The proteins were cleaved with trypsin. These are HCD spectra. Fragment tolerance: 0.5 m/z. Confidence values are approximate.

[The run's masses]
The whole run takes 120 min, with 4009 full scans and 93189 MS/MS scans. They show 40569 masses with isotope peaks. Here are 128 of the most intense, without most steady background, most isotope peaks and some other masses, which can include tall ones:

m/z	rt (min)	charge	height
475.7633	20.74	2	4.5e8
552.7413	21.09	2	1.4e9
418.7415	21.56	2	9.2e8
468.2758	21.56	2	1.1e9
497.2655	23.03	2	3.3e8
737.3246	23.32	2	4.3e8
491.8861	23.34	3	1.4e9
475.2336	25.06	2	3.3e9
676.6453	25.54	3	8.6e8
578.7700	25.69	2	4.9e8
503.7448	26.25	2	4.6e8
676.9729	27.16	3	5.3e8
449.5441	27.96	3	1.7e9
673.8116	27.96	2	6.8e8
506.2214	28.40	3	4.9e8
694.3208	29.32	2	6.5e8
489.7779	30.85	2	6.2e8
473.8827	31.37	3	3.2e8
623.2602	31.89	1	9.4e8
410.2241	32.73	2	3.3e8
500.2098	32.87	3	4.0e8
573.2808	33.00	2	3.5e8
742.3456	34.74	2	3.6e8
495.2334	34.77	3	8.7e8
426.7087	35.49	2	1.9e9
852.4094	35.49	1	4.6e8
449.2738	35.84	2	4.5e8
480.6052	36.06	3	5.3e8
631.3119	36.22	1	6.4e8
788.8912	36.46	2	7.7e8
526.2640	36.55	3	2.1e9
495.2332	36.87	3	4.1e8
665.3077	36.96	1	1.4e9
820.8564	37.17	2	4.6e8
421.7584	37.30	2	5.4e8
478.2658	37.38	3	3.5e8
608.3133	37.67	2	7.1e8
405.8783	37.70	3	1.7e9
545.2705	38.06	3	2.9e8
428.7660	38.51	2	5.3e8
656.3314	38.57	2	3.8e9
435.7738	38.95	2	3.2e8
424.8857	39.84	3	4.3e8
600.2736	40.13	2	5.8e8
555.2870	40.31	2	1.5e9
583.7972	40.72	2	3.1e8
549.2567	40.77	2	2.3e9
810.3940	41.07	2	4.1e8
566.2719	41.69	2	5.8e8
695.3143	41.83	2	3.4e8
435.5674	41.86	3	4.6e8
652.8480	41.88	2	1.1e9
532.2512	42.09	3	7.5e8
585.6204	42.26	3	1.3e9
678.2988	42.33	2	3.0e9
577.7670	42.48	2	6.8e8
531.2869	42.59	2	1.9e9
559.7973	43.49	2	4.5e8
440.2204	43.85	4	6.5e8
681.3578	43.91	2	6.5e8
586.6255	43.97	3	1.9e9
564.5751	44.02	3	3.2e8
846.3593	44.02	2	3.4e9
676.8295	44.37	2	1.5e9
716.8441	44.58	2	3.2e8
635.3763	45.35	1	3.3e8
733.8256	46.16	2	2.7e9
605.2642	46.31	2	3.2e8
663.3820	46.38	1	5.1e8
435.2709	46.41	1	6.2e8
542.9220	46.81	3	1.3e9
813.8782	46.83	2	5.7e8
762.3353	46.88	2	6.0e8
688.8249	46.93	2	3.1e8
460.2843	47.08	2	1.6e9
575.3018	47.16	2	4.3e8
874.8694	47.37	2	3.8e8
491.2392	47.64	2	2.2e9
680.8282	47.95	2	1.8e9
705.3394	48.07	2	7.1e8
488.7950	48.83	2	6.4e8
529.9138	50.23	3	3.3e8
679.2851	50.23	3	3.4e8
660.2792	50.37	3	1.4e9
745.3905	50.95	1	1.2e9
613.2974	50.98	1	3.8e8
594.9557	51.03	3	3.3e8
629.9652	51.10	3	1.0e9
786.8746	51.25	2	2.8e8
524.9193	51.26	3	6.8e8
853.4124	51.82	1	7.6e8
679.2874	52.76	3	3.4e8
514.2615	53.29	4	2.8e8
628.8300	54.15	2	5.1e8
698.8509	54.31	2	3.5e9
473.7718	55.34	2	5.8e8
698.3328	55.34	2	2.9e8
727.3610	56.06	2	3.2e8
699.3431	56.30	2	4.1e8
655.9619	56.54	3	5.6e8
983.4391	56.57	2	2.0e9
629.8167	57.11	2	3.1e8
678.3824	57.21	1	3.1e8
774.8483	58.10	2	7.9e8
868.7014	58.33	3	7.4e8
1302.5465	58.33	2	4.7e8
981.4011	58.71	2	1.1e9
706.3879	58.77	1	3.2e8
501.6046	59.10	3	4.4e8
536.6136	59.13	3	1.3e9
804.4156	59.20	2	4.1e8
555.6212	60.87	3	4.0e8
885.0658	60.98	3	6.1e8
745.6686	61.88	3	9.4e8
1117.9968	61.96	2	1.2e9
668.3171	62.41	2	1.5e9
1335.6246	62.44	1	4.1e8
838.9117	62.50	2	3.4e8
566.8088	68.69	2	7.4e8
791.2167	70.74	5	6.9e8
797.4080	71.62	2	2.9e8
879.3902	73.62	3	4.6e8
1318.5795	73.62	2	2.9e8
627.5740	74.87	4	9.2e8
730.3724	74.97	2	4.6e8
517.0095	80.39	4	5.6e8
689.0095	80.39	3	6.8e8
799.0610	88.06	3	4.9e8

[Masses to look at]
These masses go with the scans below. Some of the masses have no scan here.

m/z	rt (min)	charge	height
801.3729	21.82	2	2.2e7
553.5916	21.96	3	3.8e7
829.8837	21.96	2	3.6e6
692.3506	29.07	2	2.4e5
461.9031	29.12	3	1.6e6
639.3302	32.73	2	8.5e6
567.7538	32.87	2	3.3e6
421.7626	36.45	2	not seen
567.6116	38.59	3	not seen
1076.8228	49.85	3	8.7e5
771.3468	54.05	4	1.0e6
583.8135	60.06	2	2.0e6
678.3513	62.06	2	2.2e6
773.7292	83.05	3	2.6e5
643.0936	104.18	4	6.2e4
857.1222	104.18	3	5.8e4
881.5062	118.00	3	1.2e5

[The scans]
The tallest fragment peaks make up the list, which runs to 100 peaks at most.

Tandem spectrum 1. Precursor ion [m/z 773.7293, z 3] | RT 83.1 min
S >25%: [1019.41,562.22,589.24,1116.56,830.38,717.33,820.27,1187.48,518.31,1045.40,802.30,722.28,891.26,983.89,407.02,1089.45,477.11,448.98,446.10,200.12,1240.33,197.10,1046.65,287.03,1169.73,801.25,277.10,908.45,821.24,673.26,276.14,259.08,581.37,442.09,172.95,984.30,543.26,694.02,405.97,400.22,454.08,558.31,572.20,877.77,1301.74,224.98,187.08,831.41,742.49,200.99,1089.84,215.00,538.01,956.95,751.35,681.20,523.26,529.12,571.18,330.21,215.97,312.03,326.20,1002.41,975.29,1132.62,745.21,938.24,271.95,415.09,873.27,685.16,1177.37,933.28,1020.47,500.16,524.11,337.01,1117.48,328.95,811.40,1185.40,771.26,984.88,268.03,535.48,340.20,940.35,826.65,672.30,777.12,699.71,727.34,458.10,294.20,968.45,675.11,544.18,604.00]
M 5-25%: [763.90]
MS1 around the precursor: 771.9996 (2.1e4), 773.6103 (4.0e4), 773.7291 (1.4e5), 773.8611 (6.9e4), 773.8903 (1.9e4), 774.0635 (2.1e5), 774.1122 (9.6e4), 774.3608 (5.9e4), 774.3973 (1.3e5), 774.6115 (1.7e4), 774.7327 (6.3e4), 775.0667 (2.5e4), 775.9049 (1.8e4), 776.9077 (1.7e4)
Peptide call: LTAEFEEAQLAASQLQAELEK, near certain
Fragment ions: a2 187.08; b2 215.00; b3-H2O 268.03; y2 276.14; b4 415.09; y4-H2O 500.16; y4 518.31; b5 562.22; y5 589.24; b13-H2O^2 672.30; b13^2 681.20; y6 717.33; b14^2 745.21; b15^2 or b7-H2O 802.30; b7 820.27; b7+i 821.24; y7 830.38; y7+i 831.41; b8-H2O 873.27; b8 891.26; y8-H2O 940.35; b9 1019.41; b9+i 1020.47; y9 1045.40; y10 1116.56; y10+i 1117.48; y11 1187.48

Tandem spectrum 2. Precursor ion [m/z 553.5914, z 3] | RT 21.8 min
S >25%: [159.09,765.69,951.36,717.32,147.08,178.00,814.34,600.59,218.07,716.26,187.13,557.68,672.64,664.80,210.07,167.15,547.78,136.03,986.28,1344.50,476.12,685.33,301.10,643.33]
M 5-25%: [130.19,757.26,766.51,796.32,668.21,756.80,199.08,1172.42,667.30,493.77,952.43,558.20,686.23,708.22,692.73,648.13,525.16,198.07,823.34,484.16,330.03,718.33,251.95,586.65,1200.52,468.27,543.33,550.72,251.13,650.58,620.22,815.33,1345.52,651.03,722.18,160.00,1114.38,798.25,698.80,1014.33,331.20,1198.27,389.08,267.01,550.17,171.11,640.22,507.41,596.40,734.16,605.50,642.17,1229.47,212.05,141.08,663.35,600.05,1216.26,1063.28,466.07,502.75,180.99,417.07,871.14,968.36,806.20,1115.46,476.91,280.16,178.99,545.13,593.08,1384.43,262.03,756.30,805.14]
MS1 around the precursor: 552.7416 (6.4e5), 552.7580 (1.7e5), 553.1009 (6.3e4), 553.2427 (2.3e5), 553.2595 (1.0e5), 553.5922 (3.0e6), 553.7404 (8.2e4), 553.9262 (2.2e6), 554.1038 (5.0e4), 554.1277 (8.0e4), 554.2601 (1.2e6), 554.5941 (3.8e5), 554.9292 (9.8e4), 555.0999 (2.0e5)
Peptide call: KSVDDYHEC[Carbamidomethyl]H[Carbamidomethyl]LAK, likely
Fragment ions: imm. Y 136.03; y1 147.08; b2-H2O 198.07; b2-NH3 199.08; y2 218.07; y3 331.20; y4 525.16; b5 545.13; precursor-H2O^3 547.78; y8^2 557.68; b10^2 664.80; y5-H2O 667.30; y10^2 672.64; y5 685.33; b6 708.22; y11^2 722.18; b12^2 or y12-H2O^2 756.80; y12^2 765.69; y6 814.34; y6+i 815.33; y7 951.36; y7+i 952.43; y8 1114.38; y8+i 1115.46; y9 1229.47; y10 1344.50; y10+i 1345.52

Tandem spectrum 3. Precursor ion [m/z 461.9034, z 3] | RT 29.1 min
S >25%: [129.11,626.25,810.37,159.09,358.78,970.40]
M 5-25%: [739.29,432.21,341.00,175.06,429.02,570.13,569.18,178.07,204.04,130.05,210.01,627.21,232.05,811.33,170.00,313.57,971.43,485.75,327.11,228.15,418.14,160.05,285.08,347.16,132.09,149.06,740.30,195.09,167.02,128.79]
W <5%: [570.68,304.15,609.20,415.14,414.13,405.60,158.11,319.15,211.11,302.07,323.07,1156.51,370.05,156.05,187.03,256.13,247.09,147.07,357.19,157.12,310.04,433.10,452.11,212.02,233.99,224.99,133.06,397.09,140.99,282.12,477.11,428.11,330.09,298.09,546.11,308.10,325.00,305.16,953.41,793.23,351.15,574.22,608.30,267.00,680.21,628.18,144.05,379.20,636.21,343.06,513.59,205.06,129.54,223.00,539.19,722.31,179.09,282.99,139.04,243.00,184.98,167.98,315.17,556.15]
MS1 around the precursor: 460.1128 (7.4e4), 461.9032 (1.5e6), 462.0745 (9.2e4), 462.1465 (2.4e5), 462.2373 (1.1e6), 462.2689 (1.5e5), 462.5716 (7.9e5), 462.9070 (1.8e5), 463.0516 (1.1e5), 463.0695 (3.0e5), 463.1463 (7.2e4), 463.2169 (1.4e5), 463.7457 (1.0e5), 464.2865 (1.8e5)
Peptide call: VKWC[Carbamidomethyl]AIGHQER, near certain
Fragment ions: imm. W 159.09; y1 175.06; b2 228.15; y2 304.15; y5^2 313.57; b5^2 323.07; y3-NH3 415.14; y10^3 429.02; y3 432.21; y3+i 433.10; y8^2 485.75; y4 569.18; y9-NH3^2 or y9-H2O^2 570.13; b4 574.22; y5 626.25; y5+i 627.21; y6 739.29; y7 810.37; y7+i 811.33; y8 970.40; y8+i 971.43; y9 1156.51

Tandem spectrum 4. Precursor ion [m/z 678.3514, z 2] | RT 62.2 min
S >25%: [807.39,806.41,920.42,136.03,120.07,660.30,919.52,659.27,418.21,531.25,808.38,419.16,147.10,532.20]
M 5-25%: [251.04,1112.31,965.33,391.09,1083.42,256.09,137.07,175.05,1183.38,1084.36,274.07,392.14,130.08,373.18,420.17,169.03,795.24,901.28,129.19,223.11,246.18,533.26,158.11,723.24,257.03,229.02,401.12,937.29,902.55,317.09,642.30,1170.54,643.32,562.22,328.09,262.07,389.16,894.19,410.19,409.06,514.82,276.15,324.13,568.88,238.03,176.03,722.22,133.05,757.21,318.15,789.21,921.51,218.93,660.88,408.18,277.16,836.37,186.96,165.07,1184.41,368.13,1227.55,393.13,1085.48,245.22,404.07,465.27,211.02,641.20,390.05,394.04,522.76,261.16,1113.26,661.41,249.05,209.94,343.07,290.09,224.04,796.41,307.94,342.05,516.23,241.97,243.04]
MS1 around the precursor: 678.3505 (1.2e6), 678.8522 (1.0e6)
Peptide call: EGSYLFQLTAAR, near certain
Fragment ions: imm. F 120.07; imm. Y 136.03; y1-NH3 158.11; b2-H2O 169.03; y1 175.05; b2 186.96; y2-NH3 229.02; y2 246.18; b3-H2O 256.09; b3 274.07; y3 317.09; y4-NH3 401.12; a4 409.06; y4 418.21; y5 531.25; y6-NH3 642.30; y6 659.27; y7 806.41; b7-H2O 807.39; b7-H2O+i 808.38; y8 919.52; b8-H2O 920.42

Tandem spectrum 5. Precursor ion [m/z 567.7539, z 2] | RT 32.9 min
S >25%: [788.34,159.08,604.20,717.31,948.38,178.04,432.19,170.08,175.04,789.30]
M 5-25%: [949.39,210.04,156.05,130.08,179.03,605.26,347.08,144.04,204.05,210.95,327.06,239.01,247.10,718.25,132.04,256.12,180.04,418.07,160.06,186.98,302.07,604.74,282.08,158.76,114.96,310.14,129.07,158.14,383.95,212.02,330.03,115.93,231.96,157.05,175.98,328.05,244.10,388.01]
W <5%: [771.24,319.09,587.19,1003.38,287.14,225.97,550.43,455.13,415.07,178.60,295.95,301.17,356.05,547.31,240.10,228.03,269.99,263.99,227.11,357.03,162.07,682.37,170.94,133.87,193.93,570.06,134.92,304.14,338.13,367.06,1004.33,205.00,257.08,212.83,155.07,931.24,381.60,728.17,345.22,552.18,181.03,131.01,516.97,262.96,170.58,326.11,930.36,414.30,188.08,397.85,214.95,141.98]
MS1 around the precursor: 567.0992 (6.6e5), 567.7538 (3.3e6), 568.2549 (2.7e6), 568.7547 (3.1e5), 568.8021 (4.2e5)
Peptide call: WC[Carbamidomethyl]AVGQ[Deamidated]QER, very likely
Fragment ions: y1 175.04; y2-NH3 287.14; y2 304.14; a2 319.09; b2 347.08; b3 418.07; y3 432.19; y6 717.31; y6+i 718.25; y7 788.34; y7+i 789.30; y8-H2O 930.36; y8 948.38; y8+i 949.39

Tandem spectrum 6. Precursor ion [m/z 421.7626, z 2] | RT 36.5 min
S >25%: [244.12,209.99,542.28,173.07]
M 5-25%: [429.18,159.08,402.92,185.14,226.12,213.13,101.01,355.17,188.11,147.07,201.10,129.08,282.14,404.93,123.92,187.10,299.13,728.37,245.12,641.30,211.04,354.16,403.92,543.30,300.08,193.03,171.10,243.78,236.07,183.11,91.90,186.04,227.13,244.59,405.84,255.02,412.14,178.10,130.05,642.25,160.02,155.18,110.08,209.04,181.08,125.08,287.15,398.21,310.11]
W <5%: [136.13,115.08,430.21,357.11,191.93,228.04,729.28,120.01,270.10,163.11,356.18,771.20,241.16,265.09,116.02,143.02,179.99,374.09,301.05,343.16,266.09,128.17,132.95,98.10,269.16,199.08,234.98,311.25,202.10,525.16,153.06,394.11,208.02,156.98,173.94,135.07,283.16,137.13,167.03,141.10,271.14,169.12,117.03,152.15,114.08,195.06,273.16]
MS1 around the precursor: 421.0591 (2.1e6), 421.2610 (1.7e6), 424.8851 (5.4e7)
Peptide call: VTVLGQPK with an M+1 precursor, likely
Fragment ions: y1-H2O 129.08; y1 147.07; a2 173.07; b2-H2O 183.11; b2 201.10; y2-H2O 226.12; y2 244.12; b3-H2O 282.14; y3-H2O 354.16; y3-NH3 355.17; y3-NH3+i 356.18; y4 429.18; y4+i 430.21; y5 542.28; y5+i 543.30; y6 641.30; y6+i 642.25

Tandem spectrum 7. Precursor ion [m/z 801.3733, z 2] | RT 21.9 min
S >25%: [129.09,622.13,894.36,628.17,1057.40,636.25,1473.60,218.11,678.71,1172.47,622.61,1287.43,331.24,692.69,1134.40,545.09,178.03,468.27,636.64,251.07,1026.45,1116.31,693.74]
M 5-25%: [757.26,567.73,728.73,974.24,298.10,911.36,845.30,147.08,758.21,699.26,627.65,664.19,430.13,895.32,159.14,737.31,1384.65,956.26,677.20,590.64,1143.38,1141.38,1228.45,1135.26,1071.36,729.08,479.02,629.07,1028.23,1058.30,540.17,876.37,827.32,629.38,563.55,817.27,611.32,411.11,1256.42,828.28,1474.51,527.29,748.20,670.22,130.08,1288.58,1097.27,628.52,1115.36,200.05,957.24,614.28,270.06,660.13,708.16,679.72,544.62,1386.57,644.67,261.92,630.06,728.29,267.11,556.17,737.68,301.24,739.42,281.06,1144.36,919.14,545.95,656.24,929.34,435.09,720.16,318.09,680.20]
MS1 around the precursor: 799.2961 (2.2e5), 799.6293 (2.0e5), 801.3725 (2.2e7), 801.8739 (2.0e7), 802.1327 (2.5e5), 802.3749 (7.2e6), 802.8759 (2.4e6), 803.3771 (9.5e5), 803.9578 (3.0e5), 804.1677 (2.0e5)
Peptide call: KSVDDYHEC[Carbamidomethyl]HLAK, near certain
Fragment ions: y1-H2O 129.09; y1 147.08; y2-H2O 200.05; y2 218.11; b3-NH3 298.10; y3 331.24; b4 430.13; y4 468.27; b5-H2O 527.29; b5 545.09; b5+i 545.95; y5 628.17; b10^2 636.25; b11^2 692.69; y12^2 737.31; y6 757.26; b7-H2O 827.32; b7 845.30; y7-H2O 876.37; y7 894.36; y7+i 895.32; b8-H2O 956.26; b8-H2O+i 957.24; y8 1057.40; y8+i 1058.30; b9-H2O 1116.31; b9 1134.40; b9+i 1135.26; y9 1172.47; y10 1287.43; y10+i 1288.58; b11 1384.65; y11 1386.57; y12 1473.60; y12+i 1474.51

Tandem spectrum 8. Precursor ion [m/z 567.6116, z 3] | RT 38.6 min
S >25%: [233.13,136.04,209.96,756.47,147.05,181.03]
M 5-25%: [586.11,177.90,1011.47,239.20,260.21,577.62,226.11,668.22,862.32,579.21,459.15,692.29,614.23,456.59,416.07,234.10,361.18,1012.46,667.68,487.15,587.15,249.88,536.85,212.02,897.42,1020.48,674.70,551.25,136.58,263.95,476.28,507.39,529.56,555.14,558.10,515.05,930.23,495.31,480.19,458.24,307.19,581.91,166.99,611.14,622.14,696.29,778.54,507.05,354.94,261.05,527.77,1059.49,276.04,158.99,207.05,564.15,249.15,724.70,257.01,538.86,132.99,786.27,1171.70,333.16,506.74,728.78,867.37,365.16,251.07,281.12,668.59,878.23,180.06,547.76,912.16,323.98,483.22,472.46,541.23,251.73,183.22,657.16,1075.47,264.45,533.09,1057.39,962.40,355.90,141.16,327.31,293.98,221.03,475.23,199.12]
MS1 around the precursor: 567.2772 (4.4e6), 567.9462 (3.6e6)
Peptide call: none found

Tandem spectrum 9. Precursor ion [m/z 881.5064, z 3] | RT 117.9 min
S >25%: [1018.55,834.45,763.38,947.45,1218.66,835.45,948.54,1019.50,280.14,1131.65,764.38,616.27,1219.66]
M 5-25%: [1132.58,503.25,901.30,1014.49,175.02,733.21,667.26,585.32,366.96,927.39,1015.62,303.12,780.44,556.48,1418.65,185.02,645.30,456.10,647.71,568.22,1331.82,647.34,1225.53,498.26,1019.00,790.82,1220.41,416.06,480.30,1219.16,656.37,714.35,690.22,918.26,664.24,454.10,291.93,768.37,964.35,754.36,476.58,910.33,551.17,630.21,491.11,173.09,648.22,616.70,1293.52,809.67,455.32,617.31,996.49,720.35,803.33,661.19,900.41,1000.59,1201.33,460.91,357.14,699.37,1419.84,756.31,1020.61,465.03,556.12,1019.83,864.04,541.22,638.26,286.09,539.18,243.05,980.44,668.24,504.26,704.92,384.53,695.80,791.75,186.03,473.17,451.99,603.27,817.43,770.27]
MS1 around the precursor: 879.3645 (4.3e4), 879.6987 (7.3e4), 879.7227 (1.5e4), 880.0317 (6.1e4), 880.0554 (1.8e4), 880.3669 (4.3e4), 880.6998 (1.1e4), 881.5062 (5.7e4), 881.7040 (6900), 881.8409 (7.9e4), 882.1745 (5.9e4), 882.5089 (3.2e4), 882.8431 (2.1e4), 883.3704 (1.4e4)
Peptide call: NPNKNVIFSPLSISIALAFLSLGAR, near certain
Fragment ions: y1 175.02; y3-NH3 286.09; y3 303.12; y4 416.06; b4 454.10; y5 503.25; y5+i 504.26; b5-NH3 551.17; b10^2 556.48; b5 568.22; y6 616.27; b12-H2O^2 647.34; b12^2 656.37; b6 667.26; b6+i 668.24; b14^2 756.31; y7 763.38; y7+i 764.38; b7 780.44; y8-NH3 817.43; y8 834.45; y8+i 835.45; b8 927.39; y9 947.45; y9+i 948.54; b9-H2O 996.49; b9 1014.49; y10 1018.55; y11 1131.65; y11+i 1132.58; y12 1218.66; y13 1331.82

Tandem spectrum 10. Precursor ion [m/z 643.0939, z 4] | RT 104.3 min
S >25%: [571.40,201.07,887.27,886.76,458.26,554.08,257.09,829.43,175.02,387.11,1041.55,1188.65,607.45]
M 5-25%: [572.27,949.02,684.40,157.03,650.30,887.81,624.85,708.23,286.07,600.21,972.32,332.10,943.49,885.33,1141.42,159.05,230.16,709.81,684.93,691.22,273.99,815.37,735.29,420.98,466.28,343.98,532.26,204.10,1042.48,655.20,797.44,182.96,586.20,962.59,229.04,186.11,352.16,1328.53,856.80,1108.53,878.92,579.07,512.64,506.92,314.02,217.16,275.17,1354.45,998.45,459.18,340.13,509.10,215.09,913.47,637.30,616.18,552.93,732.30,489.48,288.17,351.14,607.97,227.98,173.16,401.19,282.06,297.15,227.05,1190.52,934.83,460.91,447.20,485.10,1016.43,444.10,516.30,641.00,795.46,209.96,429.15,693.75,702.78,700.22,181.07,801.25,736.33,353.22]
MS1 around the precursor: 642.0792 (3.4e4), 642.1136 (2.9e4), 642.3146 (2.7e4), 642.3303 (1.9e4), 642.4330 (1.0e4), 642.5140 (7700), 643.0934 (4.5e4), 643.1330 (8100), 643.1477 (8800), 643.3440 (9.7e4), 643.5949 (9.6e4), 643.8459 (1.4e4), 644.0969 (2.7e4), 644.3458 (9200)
Peptide call: DIEDSIKGELSGHFEDLLLAIVR, near certain
Fragment ions: y1-H2O 157.03; y1 175.02; a2 201.07; b2 229.04; y2-NH3 257.09; y2 273.99; b3-H2O 340.13; y3 387.11; b7^2 401.19; y4 458.26; y4+i 459.18; y5 571.40; y5+i 572.27; b6-H2O 655.20; y6 684.40; b13^2 691.22; y13^2 735.29; y7 797.44; b7 801.25; b15^2 829.43; b16^2 887.27; b17^2 943.49; y17^2 949.02; y9 1041.55; y9+i 1042.48; y10 1188.65

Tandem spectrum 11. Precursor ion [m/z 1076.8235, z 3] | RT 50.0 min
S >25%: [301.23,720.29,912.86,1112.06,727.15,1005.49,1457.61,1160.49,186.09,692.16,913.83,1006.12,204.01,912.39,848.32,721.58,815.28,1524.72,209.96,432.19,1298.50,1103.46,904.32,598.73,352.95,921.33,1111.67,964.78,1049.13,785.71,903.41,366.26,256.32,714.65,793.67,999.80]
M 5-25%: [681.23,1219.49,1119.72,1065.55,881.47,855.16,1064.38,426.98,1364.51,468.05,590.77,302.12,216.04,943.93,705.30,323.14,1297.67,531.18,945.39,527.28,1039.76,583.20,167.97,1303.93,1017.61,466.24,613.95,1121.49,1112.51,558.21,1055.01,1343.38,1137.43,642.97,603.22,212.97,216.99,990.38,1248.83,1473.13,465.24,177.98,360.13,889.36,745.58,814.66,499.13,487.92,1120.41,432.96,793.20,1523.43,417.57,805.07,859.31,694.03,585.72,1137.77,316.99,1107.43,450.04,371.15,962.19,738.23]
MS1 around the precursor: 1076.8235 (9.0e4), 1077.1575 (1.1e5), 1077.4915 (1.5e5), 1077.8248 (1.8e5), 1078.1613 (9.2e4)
Peptide call: SQGSSC[Carbamidomethyl]ALESPDSVPVGIC[Carbamidomethyl]HGSLSESQGNPGK, likely
Fragment ions: y2-H2O 186.09; y2 204.01; b2 216.04; y3 301.23; b4 360.13; y6-NH3 583.20; y16^2 814.66; y9 903.41; y18^2 912.86; y19^2 962.19; b10-NH3 990.38; y20^2 1005.49; y11 1103.46; b22^2 1107.43; y22^2 1111.67; y12 1160.49; b12 or y24^2 1219.49; y13 1297.67; y14 1457.61

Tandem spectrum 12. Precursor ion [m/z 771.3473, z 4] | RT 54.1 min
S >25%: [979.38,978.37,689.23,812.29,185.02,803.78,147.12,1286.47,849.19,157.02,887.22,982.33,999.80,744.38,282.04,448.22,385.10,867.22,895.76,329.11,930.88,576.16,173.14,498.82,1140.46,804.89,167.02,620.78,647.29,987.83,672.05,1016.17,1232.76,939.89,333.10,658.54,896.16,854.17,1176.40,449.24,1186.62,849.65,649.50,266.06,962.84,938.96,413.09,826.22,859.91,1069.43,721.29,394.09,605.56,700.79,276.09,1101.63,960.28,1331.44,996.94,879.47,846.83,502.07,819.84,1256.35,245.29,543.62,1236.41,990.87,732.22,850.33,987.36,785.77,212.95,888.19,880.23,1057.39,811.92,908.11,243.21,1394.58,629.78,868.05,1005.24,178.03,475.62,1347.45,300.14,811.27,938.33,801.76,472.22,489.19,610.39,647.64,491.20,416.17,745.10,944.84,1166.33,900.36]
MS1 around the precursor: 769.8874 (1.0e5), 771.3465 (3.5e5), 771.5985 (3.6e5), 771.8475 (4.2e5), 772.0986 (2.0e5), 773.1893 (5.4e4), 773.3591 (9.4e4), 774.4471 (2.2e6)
Peptide call: LALDVAHIH[Carbamidomethyl]EEC[Carbamidomethyl]C[Carbamidomethyl]QGNSLEC[Carbamidomethyl]LQDGEK, long shot; or LALDVAH[Carbamidomethyl]IHEEC[Carbamidomethyl]C[Carbamidomethyl]QGNSLEC[Carbamidomethyl]LQDGEK, long shot; or LALDVAHIHEE[Carbamidomethyl]C[Carbamidomethyl]C[Carbamidomethyl]QGNSLEC[Carbamidomethyl]LQDGEK, long shot; or LALDVAHIHE[Carbamidomethyl]EC[Carbamidomethyl]C[Carbamidomethyl]QGNSLEC[Carbamidomethyl]LQDGEK, long shot
These differ only in where the modification sits.
Fragment ions (top candidate): y1 147.12; a2 157.02; b2-H2O or y3^2 167.02; b2 185.02; y2 276.09; y3 333.10; b4 413.09; y4 448.22; y5 576.16; y6 689.23; b13^2 803.78; y7 849.19; b14^2 867.22; b15^2 895.76; y8 978.37; y21^2 1286.47

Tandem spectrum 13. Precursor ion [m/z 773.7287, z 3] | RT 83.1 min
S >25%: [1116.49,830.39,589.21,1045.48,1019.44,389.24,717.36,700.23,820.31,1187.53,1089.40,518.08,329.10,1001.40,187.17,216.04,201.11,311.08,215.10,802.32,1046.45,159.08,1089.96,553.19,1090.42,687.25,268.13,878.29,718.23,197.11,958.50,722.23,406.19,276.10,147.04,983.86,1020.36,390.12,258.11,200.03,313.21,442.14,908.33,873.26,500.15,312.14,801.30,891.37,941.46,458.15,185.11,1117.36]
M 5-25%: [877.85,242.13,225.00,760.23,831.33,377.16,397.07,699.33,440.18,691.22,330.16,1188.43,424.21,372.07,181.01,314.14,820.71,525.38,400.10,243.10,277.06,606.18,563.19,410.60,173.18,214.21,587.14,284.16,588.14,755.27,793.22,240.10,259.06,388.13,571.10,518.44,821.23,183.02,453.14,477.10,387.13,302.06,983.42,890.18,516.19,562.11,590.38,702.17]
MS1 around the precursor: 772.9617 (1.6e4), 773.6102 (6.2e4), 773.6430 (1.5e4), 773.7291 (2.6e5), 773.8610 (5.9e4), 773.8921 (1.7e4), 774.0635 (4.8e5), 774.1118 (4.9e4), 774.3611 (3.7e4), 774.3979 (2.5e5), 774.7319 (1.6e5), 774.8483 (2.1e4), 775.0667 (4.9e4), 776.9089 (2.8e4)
The same precursor as scan 1 and at about the same time. The peaks in common include that scan's y2, y4, y5, y6, y7, y9, y10 and y11.
Peptide call: LTAEFEEAQLAASQLQAELEK, near certain
Fragment ions: y1 147.04; a2 187.17; b2-H2O 197.11; b2 215.10; a3 or y2-H2O 258.11; b3-H2O 268.13; y2 276.10; a4 387.13; y3 389.24; y4 518.08; y5 589.21; y5+i 590.38; b6 691.22; y6-H2O 699.33; y6 717.36; y6+i 718.23; b15^2 or b7-H2O 802.32; b7 820.31; y7 830.39; y7+i 831.33; b8 891.37; y8-NH3 941.46; y8 958.50; b9-H2O 1001.40; b9 1019.44; b9+i 1020.36; y9 1045.48; y9+i 1046.45; y10 1116.49; y10+i 1117.36; y11 1187.53; y11+i 1188.43

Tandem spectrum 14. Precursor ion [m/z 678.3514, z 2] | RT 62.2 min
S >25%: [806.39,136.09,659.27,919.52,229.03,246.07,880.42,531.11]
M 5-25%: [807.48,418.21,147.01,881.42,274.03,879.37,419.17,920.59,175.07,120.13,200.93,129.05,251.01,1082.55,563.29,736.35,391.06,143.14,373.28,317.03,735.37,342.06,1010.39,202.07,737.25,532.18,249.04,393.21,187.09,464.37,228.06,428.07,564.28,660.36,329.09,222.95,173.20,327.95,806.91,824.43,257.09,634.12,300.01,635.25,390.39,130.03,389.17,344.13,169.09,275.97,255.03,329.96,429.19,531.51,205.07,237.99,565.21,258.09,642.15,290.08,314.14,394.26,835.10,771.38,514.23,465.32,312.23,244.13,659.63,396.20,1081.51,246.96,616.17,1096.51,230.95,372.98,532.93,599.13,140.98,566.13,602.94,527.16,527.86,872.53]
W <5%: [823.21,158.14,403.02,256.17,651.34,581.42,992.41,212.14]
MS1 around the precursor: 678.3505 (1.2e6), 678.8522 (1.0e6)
Same precursor as scan 4 and at about the same time. Recurring here: scan 4's b2, b3, y1, y3, y4, y6, y7 and y8.
Peptide call: EGSYLFQLTAAR, near certain
Fragment ions: imm. F 120.13; imm. Y 136.09; b2-H2O 169.09; y1 175.07; b2 187.09; y2-H2O 228.06; y2-NH3 229.03; y2 or a3 246.07; b3 274.03; y3 317.03; y4 418.21; y5-NH3 514.23; y6 659.27; y7 806.39; y8 919.52; y8+i 920.59; y9 1082.55

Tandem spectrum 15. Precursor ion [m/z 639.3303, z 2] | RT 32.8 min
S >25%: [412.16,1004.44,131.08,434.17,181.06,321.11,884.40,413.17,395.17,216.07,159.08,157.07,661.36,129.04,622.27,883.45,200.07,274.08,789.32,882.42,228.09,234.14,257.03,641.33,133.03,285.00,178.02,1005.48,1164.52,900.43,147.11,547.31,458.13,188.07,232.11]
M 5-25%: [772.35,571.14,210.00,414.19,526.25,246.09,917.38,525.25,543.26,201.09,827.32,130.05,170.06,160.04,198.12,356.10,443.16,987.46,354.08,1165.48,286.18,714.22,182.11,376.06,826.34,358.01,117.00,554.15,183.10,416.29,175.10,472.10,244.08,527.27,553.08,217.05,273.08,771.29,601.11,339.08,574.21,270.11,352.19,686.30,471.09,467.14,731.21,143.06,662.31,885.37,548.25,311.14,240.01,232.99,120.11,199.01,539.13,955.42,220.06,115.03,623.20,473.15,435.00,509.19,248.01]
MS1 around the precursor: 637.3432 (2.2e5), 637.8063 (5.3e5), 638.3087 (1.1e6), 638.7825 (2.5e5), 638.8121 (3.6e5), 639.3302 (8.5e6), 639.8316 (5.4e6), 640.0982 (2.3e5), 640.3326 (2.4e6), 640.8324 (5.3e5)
Peptide call: IC[Carbamidomethyl]SQQNILSSK, near certain
Fragment ions: y1-H2O 129.04; y1 147.11; y2 234.14; a2 246.09; b2 274.08; y3 321.11; y7^2 395.17; y4 434.17; y4+i 435.00; b4-H2O 471.09; b4-NH3 472.10; y5 547.31; y5+i 548.25; y6 661.36; y6+i 662.31; b6-NH3 714.22; b6 731.21; y7-NH3 772.35; y7 789.32; b7-H2O 826.34; b7-NH3 827.32; y8-NH3 900.43; y8 917.38; y9-NH3 987.46; y9 1004.44; y9+i 1005.48; y10 1164.52; y10+i 1165.48

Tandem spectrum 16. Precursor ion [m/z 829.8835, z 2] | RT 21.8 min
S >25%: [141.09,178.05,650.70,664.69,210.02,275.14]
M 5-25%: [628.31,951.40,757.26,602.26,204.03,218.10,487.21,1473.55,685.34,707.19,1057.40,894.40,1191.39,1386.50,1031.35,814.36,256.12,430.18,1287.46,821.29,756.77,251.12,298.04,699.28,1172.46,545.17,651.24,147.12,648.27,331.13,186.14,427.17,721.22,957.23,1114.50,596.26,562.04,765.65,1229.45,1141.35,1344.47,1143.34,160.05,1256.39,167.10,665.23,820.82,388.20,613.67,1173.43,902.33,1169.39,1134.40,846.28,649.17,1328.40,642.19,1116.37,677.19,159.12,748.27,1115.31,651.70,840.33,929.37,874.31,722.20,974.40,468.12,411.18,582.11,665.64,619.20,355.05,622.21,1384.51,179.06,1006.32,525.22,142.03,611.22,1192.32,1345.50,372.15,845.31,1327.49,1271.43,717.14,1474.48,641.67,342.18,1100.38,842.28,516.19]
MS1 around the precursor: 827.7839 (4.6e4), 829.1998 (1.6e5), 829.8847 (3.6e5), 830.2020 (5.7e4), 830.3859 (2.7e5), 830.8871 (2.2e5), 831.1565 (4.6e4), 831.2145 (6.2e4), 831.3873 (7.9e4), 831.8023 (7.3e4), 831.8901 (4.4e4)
Against scan 7, the neutral mass is about 57.02 Da heavier. Shared peaks include that scan's y5, y6, y7, y8, y9, y10, y11 and y12. Moved by the same mass, divided by the ion's charge: scan 7's b4 to 487.21, b5 to 602.26, b7 to 902.33, b9 to 1191.39, b10^2 to 664.69.
Peptide call: [Carbamidomethyl]-KSVDDYHEC[Carbamidomethyl]HLAK, likely; or K[Carbamidomethyl]SVDDYHEC[Carbamidomethyl]HLAK, long shot
These differ only in where the modification sits.
Fragment ions (top candidate): y1 147.12; b1 186.14; y2 218.10; b2-NH3 256.12; y3 331.13; b3-NH3 355.05; b3 372.15; y4 468.12; b4 487.21; b8^2 516.19; b5 602.26; y5-NH3 611.22; y5 628.31; b10^2 664.69; b6-NH3 748.27; y6 757.26; precursor-H2O^2 820.82; y7 894.40; b7 902.33; b8 1031.35; y8 1057.40; y9 1172.46; b9 1191.39; b9+i 1192.32; y10 1287.46; b10 1328.40; y11 1386.50; y12 1473.55; y12+i 1474.48

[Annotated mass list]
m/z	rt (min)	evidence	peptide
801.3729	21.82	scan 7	KSVDDYHEC[Carbamidomethyl]HLAK
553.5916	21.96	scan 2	KSVDDYHEC[Carbamidomethyl]H[Carbamidomethyl]LAK (uncertain)
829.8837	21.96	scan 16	[Carbamidomethyl]-KSVDDYHEC[Carbamidomethyl]HLAK (site uncertain)
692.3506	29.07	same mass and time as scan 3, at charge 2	VKWC[Carbamidomethyl]AIGHQER
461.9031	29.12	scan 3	VKWC[Carbamidomethyl]AIGHQER
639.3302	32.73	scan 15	IC[Carbamidomethyl]SQQNILSSK
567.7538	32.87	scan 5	WC[Carbamidomethyl]AVGQ[Deamidated]QER
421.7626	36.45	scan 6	VTVLGQPK with an M+1 precursor (uncertain)
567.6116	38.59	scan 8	unlabelled
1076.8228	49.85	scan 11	SQGSSC[Carbamidomethyl]ALESPDSVPVGIC[Carbamidomethyl]HGSLSESQGNPGK (uncertain)
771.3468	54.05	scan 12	LALDVAHIH[Carbamidomethyl]EEC[Carbamidomethyl]C[Carbamidomethyl]QGNSLEC[Carbamidomethyl]LQDGEK (only a guess)
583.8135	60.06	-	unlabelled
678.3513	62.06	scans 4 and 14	EGSYLFQLTAAR
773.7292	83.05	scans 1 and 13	LTAEFEEAQLAASQLQAELEK
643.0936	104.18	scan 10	DIEDSIKGELSGHFEDLLLAIVR
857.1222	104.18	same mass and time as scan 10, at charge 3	DIEDSIKGELSGHFEDLLLAIVR
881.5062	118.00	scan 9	NPNKNVIFSPLSISIALAFLSLGAR